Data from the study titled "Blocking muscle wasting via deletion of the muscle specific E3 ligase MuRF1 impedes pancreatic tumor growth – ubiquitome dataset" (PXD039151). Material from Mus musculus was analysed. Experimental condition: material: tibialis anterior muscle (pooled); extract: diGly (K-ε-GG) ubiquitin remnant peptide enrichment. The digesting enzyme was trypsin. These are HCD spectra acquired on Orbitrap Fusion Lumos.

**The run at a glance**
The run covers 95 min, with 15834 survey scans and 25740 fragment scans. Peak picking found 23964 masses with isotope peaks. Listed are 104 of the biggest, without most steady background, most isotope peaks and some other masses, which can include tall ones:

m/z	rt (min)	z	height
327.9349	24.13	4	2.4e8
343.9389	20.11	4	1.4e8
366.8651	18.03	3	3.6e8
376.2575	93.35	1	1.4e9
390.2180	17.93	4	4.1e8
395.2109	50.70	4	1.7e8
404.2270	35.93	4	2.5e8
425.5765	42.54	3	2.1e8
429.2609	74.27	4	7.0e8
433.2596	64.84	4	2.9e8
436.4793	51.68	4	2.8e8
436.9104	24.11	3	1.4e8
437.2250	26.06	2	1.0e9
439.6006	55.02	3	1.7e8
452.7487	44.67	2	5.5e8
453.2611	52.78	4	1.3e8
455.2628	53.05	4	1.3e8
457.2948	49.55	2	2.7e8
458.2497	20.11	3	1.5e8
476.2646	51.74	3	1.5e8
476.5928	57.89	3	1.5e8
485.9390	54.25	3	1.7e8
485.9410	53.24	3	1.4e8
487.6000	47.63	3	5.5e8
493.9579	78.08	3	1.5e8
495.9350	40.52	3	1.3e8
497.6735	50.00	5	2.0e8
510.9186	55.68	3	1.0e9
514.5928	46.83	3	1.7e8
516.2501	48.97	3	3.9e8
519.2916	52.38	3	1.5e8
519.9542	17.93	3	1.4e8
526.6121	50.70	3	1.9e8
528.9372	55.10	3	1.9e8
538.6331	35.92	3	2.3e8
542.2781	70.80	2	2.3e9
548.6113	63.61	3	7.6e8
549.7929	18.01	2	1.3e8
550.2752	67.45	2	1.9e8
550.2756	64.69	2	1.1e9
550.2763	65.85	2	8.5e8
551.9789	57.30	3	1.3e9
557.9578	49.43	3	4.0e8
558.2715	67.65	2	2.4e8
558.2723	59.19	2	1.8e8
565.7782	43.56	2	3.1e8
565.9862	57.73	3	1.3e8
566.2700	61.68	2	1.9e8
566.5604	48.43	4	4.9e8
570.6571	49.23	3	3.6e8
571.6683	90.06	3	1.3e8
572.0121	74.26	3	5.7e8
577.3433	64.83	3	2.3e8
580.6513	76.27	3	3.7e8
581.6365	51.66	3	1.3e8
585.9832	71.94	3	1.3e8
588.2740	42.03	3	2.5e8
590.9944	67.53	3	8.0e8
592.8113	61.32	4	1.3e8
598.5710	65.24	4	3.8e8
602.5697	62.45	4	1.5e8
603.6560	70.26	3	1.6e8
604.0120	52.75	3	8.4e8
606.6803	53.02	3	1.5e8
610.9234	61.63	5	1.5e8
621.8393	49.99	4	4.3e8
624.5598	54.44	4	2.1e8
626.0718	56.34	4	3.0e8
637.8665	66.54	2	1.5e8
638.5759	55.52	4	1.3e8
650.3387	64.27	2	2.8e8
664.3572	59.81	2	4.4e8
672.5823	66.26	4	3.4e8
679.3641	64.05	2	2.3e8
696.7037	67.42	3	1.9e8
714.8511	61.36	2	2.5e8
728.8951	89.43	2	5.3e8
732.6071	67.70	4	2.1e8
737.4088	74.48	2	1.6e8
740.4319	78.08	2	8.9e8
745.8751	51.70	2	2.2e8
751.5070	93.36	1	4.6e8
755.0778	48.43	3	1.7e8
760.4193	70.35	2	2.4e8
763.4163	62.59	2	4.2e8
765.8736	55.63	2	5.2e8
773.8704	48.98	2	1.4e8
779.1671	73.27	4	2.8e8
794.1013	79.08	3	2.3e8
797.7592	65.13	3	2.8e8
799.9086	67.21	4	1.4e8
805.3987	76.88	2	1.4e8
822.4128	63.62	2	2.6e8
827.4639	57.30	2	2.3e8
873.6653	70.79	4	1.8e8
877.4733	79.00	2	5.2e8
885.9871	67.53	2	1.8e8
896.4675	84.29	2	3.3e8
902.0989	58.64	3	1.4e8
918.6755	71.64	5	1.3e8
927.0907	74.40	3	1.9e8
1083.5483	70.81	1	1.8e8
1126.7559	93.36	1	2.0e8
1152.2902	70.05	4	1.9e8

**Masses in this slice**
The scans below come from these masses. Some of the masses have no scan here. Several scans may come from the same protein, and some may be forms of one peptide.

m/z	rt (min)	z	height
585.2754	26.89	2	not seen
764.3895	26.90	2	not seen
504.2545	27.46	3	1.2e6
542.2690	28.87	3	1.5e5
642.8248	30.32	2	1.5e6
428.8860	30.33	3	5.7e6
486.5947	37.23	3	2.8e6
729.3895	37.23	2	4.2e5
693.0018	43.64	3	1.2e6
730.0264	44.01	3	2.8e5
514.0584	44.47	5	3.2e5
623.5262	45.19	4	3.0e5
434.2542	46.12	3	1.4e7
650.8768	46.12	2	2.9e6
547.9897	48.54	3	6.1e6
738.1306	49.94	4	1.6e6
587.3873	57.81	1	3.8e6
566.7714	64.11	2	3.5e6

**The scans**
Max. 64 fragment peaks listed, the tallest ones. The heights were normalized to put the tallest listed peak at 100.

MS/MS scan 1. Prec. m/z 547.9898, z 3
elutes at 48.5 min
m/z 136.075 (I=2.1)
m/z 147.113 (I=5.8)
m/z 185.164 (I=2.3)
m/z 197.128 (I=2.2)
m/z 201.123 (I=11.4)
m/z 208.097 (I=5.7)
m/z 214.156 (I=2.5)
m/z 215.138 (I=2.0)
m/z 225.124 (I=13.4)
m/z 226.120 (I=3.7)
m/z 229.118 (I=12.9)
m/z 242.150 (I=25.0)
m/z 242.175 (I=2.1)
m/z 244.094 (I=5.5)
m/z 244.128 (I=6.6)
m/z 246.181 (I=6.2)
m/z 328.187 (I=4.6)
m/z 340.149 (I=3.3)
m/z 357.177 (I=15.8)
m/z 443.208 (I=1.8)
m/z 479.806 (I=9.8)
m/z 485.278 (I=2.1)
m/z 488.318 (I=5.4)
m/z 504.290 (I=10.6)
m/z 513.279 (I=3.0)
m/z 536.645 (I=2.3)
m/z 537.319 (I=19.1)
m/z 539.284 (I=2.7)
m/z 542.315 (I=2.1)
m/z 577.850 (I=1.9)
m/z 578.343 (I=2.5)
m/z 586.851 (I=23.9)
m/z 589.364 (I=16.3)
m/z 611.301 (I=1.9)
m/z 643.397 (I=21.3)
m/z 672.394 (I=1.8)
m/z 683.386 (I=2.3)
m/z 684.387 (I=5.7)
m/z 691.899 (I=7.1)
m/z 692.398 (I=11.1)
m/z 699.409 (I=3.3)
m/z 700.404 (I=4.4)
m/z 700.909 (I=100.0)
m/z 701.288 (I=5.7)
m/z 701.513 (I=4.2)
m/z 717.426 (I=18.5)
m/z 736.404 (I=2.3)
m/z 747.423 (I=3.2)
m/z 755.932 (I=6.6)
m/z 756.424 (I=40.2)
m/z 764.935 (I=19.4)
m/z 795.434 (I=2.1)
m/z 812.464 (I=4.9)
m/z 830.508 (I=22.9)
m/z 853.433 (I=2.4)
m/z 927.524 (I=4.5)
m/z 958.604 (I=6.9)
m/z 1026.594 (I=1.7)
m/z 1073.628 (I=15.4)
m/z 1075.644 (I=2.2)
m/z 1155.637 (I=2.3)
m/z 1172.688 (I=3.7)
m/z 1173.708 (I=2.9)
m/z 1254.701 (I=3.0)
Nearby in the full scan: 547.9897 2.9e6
Interpreted peaks:
147.113 y1 +K
246.181 y2 +V
488.318 y3 +K[GG]
589.364 y4 +T
717.426 y5 +Q
830.508 y6 +L
958.604 y7 +K
479.806 y7++
1073.628 y8 +D
537.319 y8++
1172.688 y9 +V
586.851 y9++
643.397 y10++ +L
700.909 y11++ +D
764.935 y12++ +Q
242.150 b2 +LQ
357.177 b3 +D
699.409 y5-H2O
700.404 y5-NH3
577.850 y9-H2O++
578.343 y9-NH3++
691.899 y11-H2O++
692.398 y11-NH3++
755.932 y12-H2O++
756.424 y12-NH3++
225.124 b2-NH3
340.149 b3-NH3
795.434 b7-NH3
214.156 a2
542.315 parent-NH3+++
201.123 internal DL-CO
229.118 internal DL
244.094 internal QD
244.128 internal DK
328.187 internal DLV
Match: LQDLVDKLQTK[GG]VK (98%)

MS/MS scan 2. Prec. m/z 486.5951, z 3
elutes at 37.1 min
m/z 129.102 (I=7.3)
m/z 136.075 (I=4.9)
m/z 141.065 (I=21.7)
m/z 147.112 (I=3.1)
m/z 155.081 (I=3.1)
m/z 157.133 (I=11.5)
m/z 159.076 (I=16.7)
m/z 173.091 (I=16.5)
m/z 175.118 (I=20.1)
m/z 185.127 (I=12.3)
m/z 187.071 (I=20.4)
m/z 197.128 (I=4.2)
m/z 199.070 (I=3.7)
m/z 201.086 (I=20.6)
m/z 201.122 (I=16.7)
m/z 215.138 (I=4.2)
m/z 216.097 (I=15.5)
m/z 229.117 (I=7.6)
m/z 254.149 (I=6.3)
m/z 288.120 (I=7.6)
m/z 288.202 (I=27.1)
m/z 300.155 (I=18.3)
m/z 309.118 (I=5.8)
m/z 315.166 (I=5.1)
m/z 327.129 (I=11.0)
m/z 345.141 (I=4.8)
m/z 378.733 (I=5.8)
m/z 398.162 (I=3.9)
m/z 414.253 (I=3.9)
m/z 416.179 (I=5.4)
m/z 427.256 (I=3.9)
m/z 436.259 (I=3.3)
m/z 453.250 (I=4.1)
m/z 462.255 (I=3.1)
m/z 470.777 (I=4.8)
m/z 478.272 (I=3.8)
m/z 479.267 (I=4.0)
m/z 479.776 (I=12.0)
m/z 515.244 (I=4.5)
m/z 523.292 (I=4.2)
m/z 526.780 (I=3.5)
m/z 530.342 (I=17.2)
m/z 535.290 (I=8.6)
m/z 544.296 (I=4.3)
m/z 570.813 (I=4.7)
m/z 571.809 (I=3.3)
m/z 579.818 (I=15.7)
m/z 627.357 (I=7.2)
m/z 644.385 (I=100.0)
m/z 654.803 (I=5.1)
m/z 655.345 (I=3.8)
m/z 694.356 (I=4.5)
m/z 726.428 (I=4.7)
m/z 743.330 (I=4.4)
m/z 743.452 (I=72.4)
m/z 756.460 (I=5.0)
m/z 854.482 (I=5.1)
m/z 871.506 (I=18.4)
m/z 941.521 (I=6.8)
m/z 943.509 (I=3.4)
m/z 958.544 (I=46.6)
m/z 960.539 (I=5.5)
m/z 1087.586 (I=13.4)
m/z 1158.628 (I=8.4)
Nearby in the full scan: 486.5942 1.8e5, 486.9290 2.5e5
Interpreted peaks:
175.118 y1 +R
288.202 y2 +L
530.342 y3 +K[GG]
644.385 y4 +N
743.452 y5 +V
871.506 y6 +Q
436.259 y6++
958.544 y7 +S
479.776 y7++
1087.586 y8 +E
544.296 y8++
1158.628 y9 +A
579.818 y9++
187.071 b2 +AD
300.155 b3 +I
627.357 y4-NH3
726.428 y5-NH3
854.482 y6-NH3
941.521 y7-NH3
535.290 y8-H2O++
570.813 y9-H2O++
159.076 a2
157.133 internal IA-CO
173.091 internal AE-CO
185.127 internal IA
201.086 internal AE
201.122 internal DI-CO
216.097 internal SQ
229.117 internal DI
288.120 internal AES
315.166 internal SQV
327.129 internal ESQ-H2O
345.141 internal ESQ
416.179 internal AESQ
Match: ADIAESQVNK[GG]LR (99%)

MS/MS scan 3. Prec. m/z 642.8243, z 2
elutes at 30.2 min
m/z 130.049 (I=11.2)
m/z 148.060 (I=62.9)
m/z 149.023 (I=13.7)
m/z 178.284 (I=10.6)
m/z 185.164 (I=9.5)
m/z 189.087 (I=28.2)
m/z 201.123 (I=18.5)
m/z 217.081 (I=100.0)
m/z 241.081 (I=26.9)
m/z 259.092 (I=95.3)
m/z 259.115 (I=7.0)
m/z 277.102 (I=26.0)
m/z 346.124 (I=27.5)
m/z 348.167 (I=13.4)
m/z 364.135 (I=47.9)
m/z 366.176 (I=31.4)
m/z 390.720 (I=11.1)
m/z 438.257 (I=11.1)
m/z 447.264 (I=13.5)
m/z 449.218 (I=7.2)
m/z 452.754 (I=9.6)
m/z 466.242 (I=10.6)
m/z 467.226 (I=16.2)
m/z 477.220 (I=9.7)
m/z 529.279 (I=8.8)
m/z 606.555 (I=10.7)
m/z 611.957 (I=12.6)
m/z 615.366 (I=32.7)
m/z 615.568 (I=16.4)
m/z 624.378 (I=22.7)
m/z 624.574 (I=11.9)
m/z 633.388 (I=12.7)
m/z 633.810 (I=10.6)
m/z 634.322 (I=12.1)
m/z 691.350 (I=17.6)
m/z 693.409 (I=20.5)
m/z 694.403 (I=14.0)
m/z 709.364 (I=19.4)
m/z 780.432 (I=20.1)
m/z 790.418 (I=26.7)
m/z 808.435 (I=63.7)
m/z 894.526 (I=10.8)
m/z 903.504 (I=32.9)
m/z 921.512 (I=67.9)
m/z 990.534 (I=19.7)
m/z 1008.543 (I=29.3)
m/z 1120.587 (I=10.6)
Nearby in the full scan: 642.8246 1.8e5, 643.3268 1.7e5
Interpreted peaks:
148.060 y1 +E
277.102 y2 +E
364.135 y3 +S
477.220 y4 +I
366.176 b3 +EVH
467.226 b4 +T
709.364 b5 +K[GG]
808.435 b6 +V
921.512 b7 +I
1008.543 b8 +S
130.049 y1-H2O
259.092 y2-H2O
346.124 y3-H2O
348.167 b3-H2O
449.218 b4-H2O
691.350 b5-H2O
790.418 b6-H2O
903.504 b7-H2O
452.754 b7-NH3++
990.534 b8-H2O
201.123 a2
780.432 a6
633.810 parent-H2O++
189.087 internal SE-CO
217.081 internal SE
Match: EVHTK[GG]VISEE (99%)

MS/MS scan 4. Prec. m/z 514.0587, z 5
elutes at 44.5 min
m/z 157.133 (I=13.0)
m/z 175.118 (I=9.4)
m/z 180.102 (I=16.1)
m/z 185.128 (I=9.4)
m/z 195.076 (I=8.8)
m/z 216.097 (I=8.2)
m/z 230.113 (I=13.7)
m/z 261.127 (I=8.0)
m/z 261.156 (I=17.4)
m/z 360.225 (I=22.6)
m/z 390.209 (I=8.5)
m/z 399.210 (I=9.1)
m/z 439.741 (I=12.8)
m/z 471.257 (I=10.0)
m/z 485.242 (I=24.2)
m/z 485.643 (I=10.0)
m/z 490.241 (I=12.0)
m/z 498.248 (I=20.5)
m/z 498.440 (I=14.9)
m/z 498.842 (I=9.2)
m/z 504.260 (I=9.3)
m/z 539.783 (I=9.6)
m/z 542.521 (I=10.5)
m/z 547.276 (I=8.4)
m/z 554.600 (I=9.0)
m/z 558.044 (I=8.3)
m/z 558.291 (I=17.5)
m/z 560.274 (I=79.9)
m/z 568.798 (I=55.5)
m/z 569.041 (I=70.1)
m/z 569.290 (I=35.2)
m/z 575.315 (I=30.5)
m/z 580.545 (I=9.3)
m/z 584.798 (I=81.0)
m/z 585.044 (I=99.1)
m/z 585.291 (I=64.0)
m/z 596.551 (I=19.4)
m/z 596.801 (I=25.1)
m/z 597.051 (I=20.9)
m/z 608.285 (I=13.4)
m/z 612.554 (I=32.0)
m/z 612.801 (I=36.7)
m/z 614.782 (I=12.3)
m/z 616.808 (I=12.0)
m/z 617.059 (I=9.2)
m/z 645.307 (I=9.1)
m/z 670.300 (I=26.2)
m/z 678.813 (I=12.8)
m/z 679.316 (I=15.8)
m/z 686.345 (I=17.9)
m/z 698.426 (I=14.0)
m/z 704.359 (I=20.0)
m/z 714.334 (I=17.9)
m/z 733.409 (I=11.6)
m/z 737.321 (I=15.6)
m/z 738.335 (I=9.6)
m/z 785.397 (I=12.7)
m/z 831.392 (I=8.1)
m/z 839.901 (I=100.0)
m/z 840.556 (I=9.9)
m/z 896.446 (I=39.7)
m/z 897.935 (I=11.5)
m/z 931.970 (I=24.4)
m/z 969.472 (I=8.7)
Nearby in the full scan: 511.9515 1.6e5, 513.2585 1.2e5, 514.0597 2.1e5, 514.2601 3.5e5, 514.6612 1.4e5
Interpreted peaks:
261.156 y2 +NK
360.225 y3 +V
575.315 y5 +SQ
704.359 y6 +E
439.741 b7++
504.260 b8++ +E
539.783 b9++ +A
498.248 b12+++ +EER
839.901 b14++ +AD
560.274 b14+++
896.446 b15++ +I
931.970 b16++ +A
471.257 y4-NH3
558.291 y5-NH3
686.345 y6-H2O
831.392 b14-NH3++
Match: KIQHELEEAEERADIAESQVNK (45%); or KLQHELEEAEERADIAESQVNK (45%)

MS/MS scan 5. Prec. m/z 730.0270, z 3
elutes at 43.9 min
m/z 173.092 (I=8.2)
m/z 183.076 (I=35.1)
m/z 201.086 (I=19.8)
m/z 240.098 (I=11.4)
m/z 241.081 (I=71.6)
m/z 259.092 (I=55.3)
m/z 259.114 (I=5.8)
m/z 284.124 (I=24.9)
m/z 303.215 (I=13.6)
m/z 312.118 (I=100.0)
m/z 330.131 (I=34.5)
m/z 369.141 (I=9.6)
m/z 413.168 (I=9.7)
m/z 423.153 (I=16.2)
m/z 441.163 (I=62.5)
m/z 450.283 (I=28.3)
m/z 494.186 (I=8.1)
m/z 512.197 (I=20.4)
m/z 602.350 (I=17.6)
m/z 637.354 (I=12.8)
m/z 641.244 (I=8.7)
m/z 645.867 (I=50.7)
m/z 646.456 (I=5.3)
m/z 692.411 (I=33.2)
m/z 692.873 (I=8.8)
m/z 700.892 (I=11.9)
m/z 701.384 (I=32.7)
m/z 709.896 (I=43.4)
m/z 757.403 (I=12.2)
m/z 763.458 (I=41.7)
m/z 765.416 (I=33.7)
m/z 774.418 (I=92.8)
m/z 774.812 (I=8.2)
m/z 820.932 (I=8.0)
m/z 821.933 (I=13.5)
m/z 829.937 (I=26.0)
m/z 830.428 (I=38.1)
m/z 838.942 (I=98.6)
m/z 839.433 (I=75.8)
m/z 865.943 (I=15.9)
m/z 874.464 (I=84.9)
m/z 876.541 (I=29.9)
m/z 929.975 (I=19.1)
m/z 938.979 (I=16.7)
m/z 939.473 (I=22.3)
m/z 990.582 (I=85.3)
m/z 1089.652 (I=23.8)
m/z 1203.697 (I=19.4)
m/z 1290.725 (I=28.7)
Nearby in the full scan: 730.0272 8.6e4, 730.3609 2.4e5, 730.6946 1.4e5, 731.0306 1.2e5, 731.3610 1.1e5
Interpreted peaks:
303.215 y2 +RK
450.283 y3 +F
692.411 y4 +K[GG]
763.458 y5 +A
876.541 y6 +L
990.582 y7 +N
1089.652 y8 +V
1203.697 y9 +N
602.350 y9++
1290.725 y10 +S
645.867 y10++
709.896 y11++ +Q
774.418 y12++ +E
838.942 y13++ +E
874.464 y14++ +A
938.979 y15++ +E
183.076 b2 +[Gln->pyro-Glu]-QA
312.118 b3 +E
441.163 b4 +E
512.197 b5 +A
641.244 b6 +E
637.354 y10-NH3++
700.892 y11-H2O++
701.384 y11-NH3++
765.416 y12-H2O++
829.937 y13-H2O++
830.428 y13-NH3++
865.943 y14-NH3++
929.975 y15-H2O++
423.153 b4-H2O
494.186 b5-H2O
284.124 a3
413.168 a4
173.092 internal AE-CO
201.086 internal AE
241.081 internal EE-H2O
259.092 internal EE
330.131 internal AEE
939.473 y15++ iso1
Match: [Gln->pyro-Glu]-QAEEAEEQSNVNLAK[GG]FRK (99%)

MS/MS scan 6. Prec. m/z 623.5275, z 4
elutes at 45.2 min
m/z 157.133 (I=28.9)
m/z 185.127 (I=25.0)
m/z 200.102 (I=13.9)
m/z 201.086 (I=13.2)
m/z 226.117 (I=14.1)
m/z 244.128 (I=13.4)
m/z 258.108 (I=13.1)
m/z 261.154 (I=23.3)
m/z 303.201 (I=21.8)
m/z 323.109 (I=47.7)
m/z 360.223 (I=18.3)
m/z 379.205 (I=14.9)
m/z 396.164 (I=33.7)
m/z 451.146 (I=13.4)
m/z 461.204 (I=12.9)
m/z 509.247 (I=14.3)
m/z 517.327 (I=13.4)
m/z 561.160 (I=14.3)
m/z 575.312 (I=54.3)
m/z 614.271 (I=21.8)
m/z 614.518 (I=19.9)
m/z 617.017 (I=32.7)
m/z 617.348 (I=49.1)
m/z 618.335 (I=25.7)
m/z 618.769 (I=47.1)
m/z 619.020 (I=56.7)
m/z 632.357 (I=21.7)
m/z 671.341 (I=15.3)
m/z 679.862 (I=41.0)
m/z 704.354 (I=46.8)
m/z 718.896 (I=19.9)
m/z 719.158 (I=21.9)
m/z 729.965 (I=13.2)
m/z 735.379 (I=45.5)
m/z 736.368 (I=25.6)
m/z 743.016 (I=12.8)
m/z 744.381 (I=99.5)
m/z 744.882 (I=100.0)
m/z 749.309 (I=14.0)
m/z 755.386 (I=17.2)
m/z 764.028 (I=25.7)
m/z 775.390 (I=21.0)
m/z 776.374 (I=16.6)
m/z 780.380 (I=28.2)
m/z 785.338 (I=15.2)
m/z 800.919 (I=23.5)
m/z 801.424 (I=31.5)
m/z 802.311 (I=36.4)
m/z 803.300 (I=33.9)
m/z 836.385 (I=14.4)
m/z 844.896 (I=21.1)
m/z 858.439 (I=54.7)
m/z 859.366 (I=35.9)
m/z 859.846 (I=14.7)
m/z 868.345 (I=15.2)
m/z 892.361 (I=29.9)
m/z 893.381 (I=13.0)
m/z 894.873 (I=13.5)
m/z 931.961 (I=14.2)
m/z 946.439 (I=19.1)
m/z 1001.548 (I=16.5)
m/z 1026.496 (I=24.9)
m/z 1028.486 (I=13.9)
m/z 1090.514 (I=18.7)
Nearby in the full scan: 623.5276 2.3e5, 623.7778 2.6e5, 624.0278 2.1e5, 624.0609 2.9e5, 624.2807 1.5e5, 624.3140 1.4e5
Interpreted peaks:
261.154 y2 +NK
360.223 y3 +V
575.312 y5 +SQ
704.354 y6 +E
775.390 y7 +A
780.380 y14++
844.896 y15++ +E
379.205 b3 +IQH
561.160 b4 +E[Cation:Fe]
802.311 b13++
244.128 y2-NH3
671.341 y12-H2O++
836.385 y15-NH3++
619.020 parent-H2O++++
Match: IQHELEEAEERADIAESQVNK + an iron(III) ion in place of three protons (+52.911 Da) (site open) (45%); or LQHELEEAEERADIAESQVNK and an iron(III) ion in place of three protons (+52.911 Da), position not fixed by the fragments (45%)

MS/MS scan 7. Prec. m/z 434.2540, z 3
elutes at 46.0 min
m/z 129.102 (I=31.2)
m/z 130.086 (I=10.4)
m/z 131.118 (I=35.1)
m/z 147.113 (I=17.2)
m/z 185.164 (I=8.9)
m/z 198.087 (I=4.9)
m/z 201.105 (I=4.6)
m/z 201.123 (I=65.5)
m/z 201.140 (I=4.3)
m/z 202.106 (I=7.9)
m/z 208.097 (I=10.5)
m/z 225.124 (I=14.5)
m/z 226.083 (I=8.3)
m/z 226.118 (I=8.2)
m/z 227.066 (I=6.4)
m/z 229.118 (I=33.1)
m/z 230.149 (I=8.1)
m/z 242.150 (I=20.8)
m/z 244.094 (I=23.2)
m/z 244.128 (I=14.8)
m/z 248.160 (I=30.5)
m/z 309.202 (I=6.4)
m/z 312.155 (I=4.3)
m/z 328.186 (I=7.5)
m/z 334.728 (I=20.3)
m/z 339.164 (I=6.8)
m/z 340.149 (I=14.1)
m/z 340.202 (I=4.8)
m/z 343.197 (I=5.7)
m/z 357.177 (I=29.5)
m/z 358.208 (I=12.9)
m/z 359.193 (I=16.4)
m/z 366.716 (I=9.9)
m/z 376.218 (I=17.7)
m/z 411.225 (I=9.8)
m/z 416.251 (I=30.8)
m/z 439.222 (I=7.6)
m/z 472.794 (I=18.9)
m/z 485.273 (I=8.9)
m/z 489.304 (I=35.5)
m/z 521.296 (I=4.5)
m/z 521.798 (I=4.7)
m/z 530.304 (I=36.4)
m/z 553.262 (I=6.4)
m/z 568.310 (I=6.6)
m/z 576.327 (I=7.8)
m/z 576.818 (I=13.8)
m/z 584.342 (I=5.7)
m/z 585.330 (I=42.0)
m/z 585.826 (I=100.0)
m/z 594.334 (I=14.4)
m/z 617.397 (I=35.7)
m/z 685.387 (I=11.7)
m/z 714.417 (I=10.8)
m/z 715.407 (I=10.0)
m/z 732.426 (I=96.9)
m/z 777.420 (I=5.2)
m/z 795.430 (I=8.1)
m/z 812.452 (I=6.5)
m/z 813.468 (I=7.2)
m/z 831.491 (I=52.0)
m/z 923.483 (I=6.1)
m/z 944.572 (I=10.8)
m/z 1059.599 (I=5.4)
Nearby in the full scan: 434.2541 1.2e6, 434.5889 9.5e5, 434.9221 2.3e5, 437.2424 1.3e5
Compared with scan 1, the neutral mass is about 341.21 Da lighter. The peaks in common include that scan's b2, b3 and y1. Moved by the same mass, divided by the ion's charge: scan 1's y4 to 248.160 (y2 here), y5 to 376.218 (y3 here), y6 to 489.304 (y4 here), y7 to 617.397 (y5 here), y7++ to 309.202 (y5++ here).
Interpreted peaks:
147.113 y1 +K
248.160 y2 +T
376.218 y3 +Q
489.304 y4 +L
617.397 y5 +K
309.202 y5++
732.426 y6 +D
366.716 y6++
831.491 y7 +V
416.251 y7++
944.572 y8 +L
472.794 y8++
1059.599 y9 +D
530.304 y9++
594.334 y10++ +Q
242.150 b2 +LQ
357.177 b3 +D
812.452 b7
129.102 y1-H2O
130.086 y1-NH3
230.149 y2-H2O
358.208 y3-H2O
359.193 y3-NH3
714.417 y6-H2O
521.296 y9-H2O++
521.798 y9-NH3++
585.330 y10-H2O++
585.826 y10-NH3++
225.124 b2-NH3
339.164 b3-H2O
340.149 b3-NH3
795.430 b7-NH3
201.123 internal DL-CO
229.118 internal DL
244.094 internal QD
244.128 internal DK
328.186 internal DLV
343.197 internal VDK
485.273 internal DKLQ
Match: LQDLVDKLQTK (99%)

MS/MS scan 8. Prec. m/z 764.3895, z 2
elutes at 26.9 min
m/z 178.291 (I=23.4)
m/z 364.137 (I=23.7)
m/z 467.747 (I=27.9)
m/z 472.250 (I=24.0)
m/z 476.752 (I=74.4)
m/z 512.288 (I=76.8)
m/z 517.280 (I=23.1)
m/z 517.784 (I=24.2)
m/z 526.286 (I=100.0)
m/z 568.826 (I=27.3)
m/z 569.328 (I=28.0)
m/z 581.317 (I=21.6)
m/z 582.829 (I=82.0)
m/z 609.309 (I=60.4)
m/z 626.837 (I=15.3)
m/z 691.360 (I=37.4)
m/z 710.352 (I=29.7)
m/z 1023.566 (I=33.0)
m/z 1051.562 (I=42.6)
Relative to scan 3, this peptide measures about 243.13 Da heavier. Recurring here: scan 3's y3. Moved by the same mass: scan 3's b3 to 609.309 (b5 here), b4 to 710.352 (b6 here), b6 to 1051.562 (b8 here).
Interpreted peaks:
364.137 y3 +SEE
472.250 b4
609.309 b5 +H
710.352 b6 +T
476.752 b7++ +K[GG]
1051.562 b8 +V
526.286 b8++
582.829 b9++ +I
467.747 b7-H2O++
517.280 b8-H2O++
581.317 a5
1023.566 a8
517.784 b8-H2O++ iso1
Match: SREVHTK[GG]VISEE (98%)

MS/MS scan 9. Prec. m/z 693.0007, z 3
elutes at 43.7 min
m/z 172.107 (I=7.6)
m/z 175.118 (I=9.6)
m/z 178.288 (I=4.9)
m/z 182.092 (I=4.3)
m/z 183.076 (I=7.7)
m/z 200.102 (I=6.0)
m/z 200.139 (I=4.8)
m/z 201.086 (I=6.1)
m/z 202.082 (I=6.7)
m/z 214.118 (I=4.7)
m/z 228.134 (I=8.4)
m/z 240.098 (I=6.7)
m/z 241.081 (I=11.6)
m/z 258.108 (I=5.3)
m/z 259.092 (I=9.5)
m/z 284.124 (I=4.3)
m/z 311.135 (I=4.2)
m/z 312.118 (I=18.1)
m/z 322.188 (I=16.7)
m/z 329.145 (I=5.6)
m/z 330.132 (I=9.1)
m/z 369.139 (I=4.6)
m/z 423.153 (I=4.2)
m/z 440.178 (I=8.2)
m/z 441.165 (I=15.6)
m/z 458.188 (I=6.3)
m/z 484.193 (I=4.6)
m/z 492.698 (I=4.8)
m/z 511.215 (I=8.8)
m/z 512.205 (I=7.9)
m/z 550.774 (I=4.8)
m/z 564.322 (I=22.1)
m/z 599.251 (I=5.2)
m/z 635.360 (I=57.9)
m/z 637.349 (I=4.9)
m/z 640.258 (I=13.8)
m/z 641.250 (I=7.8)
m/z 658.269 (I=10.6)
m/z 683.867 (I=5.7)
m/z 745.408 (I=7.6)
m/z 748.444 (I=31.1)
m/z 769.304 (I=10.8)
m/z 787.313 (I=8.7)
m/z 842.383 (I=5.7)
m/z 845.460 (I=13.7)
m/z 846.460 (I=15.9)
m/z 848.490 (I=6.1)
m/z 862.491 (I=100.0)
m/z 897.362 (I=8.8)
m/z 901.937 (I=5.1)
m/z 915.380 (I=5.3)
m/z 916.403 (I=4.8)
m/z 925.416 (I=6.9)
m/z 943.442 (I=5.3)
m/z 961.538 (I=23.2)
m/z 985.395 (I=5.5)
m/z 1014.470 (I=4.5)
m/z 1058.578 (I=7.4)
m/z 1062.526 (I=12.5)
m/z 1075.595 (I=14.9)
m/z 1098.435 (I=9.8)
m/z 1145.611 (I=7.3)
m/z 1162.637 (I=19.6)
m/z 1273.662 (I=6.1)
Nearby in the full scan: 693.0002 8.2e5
Interpreted peaks:
175.118 y1 +R
322.188 y2 +F
564.322 y3 +K[GG]
635.360 y4 +A
748.444 y5 +L
862.491 y6 +N
1075.595 y8 +NV
1162.637 y9 +S
200.102 b2 +QA
329.145 b3 +E
458.188 b4 +E
658.269 b6 +AE
787.313 b7 +E
915.380 b8 +Q
845.460 y6-NH3
1058.578 y8-NH3
1145.611 y9-NH3
1273.662 y10-NH3
637.349 y10-NH3++
182.092 b2-H2O
183.076 b2-NH3
311.135 b3-H2O
312.118 b3-NH3
440.178 b4-H2O
441.165 b4-NH3
511.215 b5-H2O
512.205 b5-NH3
640.258 b6-H2O
641.250 b6-NH3
769.304 b7-H2O
897.362 b8-H2O
1098.435 b10-H2O
943.442 b16-NH3++
172.107 a2
200.139 internal NL-CO
201.086 internal AE
202.082 internal SN
214.118 internal NV
228.134 internal NL
240.098 internal EQ-H2O
241.081 internal EE-H2O
258.108 internal EQ
259.092 internal EE
330.132 internal AEE
Match: QAEEAEEQSNVNLAK[GG]FR (99%)

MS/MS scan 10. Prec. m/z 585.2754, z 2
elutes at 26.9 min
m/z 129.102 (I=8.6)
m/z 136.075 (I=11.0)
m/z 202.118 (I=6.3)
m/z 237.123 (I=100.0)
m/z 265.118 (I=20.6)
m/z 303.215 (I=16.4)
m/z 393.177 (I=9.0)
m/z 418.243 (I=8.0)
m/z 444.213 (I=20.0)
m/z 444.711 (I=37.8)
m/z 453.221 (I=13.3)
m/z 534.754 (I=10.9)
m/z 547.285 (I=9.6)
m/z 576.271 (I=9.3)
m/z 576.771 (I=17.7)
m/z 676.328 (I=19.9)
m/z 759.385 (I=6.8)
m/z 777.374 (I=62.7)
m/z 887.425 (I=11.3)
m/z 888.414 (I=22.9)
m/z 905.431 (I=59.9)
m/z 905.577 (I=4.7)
Interpreted peaks:
303.215 y2 +RK
418.243 y3 +D
547.285 y4 +E
676.328 y5 +E
777.374 y6 +T
905.431 y7 +Q
453.221 y7++
534.754 y8++ +Y
265.118 b2 +TY
393.177 b3 +Q
129.102 y1-H2O
887.425 y7-H2O
888.414 y7-NH3
444.213 y7-H2O++
444.711 y7-NH3++
237.123 a2
576.271 parent-H2O++
576.771 parent-NH3++
136.075 imm. Y
Match: TYQTEEDRK (99%)

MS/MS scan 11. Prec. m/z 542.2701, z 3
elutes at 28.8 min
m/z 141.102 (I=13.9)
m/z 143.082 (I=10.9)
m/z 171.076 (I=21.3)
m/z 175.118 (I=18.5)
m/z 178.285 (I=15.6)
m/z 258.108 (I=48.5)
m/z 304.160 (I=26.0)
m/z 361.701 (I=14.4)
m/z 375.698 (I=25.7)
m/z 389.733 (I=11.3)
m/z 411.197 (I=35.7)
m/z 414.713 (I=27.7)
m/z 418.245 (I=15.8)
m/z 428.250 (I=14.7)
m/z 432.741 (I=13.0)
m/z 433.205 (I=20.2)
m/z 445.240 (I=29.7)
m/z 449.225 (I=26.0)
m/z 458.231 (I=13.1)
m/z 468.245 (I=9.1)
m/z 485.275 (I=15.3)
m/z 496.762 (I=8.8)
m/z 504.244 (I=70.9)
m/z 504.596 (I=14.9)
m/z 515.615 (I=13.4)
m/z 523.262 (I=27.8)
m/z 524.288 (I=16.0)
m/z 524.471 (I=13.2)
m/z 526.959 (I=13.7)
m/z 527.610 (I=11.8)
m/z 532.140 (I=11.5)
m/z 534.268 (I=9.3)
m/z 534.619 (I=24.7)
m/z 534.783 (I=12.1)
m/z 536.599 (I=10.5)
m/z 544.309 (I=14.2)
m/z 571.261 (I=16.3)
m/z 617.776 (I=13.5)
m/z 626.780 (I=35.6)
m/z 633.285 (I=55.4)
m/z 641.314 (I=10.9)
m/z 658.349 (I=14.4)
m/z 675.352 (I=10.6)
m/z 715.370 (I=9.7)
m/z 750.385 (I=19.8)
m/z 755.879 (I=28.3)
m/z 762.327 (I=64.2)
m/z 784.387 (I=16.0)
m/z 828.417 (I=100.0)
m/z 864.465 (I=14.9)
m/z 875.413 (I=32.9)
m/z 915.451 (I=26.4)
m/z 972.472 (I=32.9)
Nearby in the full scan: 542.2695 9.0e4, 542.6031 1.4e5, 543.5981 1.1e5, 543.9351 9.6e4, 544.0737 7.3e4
Interpreted peaks:
175.118 y1 +R
304.160 y2 +E
433.205 y3 +E
504.244 y4 +A
633.285 y5 +E
762.327 y6 +E
875.413 y7 +L
571.261 y9++ +HE
750.385 b5
375.698 b5++
496.762 b7++ +LE
626.780 y10-NH3++
536.599 parent-NH3+++
Match: K[GG]IQHELEEAEER (50%); or K[GG]LQHELEEAEER (50%)

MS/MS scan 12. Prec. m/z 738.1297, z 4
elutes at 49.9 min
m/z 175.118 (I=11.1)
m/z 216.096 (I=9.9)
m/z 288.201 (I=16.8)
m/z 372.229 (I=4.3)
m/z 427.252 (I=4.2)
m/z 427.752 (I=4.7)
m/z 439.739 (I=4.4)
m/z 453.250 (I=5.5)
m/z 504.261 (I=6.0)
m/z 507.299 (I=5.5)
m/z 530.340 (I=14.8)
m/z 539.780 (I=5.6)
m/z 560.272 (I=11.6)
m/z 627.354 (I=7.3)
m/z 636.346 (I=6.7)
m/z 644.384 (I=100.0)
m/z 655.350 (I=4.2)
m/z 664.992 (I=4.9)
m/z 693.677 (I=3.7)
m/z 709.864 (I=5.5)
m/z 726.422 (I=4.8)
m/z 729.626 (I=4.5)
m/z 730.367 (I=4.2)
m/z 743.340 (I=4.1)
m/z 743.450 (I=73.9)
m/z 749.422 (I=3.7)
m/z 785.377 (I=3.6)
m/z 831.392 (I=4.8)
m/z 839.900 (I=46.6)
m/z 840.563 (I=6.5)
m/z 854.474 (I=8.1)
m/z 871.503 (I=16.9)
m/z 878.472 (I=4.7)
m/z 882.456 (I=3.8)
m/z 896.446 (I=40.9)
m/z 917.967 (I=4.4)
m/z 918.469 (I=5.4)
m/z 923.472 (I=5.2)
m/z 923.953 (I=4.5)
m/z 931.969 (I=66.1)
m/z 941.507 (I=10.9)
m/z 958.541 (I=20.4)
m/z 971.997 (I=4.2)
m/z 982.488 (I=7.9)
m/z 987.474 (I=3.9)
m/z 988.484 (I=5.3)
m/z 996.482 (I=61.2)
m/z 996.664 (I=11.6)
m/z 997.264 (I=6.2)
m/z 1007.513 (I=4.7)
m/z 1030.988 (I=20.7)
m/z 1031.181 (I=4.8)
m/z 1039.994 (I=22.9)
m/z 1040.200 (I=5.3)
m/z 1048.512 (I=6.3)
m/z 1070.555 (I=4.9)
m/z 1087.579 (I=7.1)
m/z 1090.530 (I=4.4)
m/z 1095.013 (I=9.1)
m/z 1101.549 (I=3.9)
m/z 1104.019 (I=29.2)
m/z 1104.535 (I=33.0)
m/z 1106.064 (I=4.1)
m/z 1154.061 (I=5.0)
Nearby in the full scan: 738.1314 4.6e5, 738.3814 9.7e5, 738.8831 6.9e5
Interpreted peaks:
175.118 y1 +R
288.201 y2 +L
530.340 y3 +K[GG]
644.384 y4 +N
743.450 y5 +V
372.229 y5++
871.503 y6 +Q
958.541 y7 +S
1087.579 y8 +E
971.997 y16++
507.299 b4
636.346 b5 +E
749.422 b6 +L
878.472 b7 +E
439.739 b7++
1007.513 b8 +E
504.261 b8++
539.780 b9++ +A
839.900 b14++
560.272 b14+++
896.446 b15++ +I
931.969 b16++ +A
996.482 b17++ +E
1039.994 b18++ +S
693.677 b18+++
1104.019 b19++ +Q
627.354 y4-NH3
726.422 y5-NH3
854.474 y6-NH3
427.752 y6-NH3++
941.507 y7-NH3
1070.555 y8-NH3
831.392 b14-NH3++
987.474 b17-H2O++
1030.988 b18-H2O++
1095.013 b19-H2O++
216.096 internal SQ
Match: KIQHELEEAEERADIAESQVNK[GG]LR (50%); or KLQHELEEAEERADIAESQVNK[GG]LR (50%)

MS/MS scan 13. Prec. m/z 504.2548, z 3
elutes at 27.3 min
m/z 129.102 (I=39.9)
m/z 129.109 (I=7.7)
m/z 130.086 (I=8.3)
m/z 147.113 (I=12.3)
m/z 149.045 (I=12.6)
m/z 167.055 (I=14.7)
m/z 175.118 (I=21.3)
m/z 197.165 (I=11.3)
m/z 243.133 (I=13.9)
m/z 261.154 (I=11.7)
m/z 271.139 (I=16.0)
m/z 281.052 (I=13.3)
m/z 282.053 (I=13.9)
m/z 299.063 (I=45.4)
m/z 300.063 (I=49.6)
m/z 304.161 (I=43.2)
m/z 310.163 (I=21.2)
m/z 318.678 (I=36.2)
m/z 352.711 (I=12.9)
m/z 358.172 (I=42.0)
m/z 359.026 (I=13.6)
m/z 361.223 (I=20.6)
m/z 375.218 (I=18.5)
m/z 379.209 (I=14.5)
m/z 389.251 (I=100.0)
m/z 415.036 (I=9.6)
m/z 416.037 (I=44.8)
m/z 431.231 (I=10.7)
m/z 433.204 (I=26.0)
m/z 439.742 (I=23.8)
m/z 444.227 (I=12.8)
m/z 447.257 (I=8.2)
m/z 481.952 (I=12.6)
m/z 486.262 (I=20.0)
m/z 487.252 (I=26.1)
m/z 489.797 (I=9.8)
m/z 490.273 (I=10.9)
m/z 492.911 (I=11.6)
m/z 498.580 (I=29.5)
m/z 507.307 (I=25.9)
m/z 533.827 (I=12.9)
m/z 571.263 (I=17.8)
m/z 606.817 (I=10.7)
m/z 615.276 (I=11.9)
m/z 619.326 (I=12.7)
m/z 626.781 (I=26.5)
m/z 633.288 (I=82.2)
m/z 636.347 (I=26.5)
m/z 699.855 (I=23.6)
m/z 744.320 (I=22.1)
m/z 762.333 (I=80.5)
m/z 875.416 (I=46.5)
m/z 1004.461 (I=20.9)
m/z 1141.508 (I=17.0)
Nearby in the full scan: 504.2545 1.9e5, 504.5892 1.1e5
Interpreted peaks:
175.118 y1 +R
304.161 y2 +E
433.204 y3 +E
633.288 y5 +EA
762.333 y6 +E
875.416 y7 +L
1004.461 y8 +E
1141.508 y9 +H
571.263 y9++
507.307 b4
636.347 b5 +E
318.678 b5++
375.218 b6++ +L
439.742 b7++ +E
615.276 y5-H2O
744.320 y6-H2O
626.781 y10-NH3++
490.273 b4-NH3
619.326 b5-NH3
310.163 b5-NH3++
431.231 b7-NH3++
498.580 parent-NH3+++
243.133 internal EL
379.209 internal IQH
Match: KIQHELEEAEER (50%); or KLQHELEEAEER (50%)

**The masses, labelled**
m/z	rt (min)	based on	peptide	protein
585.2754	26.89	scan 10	TYQTEEDRK	Myh4 (or a close relative)
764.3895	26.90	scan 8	SREVHTK[GG]VISEE	Myh4
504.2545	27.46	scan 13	KIQHELEEAEER (I or L uncertain)	Myh4 (or a close relative)
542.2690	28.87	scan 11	K[GG]IQHELEEAEER (I or L uncertain)	Myh4 (or a close relative)
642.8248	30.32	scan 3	EVHTK[GG]VISEE	Myh4
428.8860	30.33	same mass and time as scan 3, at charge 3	EVHTK[GG]VISEE	Myh4
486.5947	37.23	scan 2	ADIAESQVNK[GG]LR	Myh4 (or a close relative)
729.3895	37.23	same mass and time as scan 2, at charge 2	ADIAESQVNK[GG]LR	Myh4 (or a close relative)
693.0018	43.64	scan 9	QAEEAEEQSNVNLAK[GG]FR	Myh4 (or a close relative)
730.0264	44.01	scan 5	[Gln->pyro-Glu]-QAEEAEEQSNVNLAK[GG]FRK	Myh4 (or a close relative)
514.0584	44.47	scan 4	KIQHELEEAEERADIAESQVNK (I or L uncertain)	Myh4 (or a close relative)
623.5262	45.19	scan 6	IQHELEEAEERADIAESQVNK and an iron(III) ion in place of three protons (+52.911 Da), position not fixed by the fragments (I or L uncertain)	Myh4 (or a close relative)
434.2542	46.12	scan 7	LQDLVDKLQTK	Myh4
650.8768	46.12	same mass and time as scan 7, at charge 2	LQDLVDKLQTK	Myh4
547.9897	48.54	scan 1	LQDLVDKLQTK[GG]VK	Myh4
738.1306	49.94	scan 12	KIQHELEEAEERADIAESQVNK[GG]LR (I or L uncertain)	Myh4 (or a close relative)
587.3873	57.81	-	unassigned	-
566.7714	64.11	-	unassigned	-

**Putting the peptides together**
- Scans 1, 2, 3, 4, 5, 6, 7, 8, 9, 10, 11, 12 and 13: 12 peptides of Myosin-4 (Myh4, Q5SX39). These scans cover residues 1855-1863, 1868-1880, 1885-1925 and 1928-1939 of its 1939 residues. 8 of the peptides could also come from a close relative.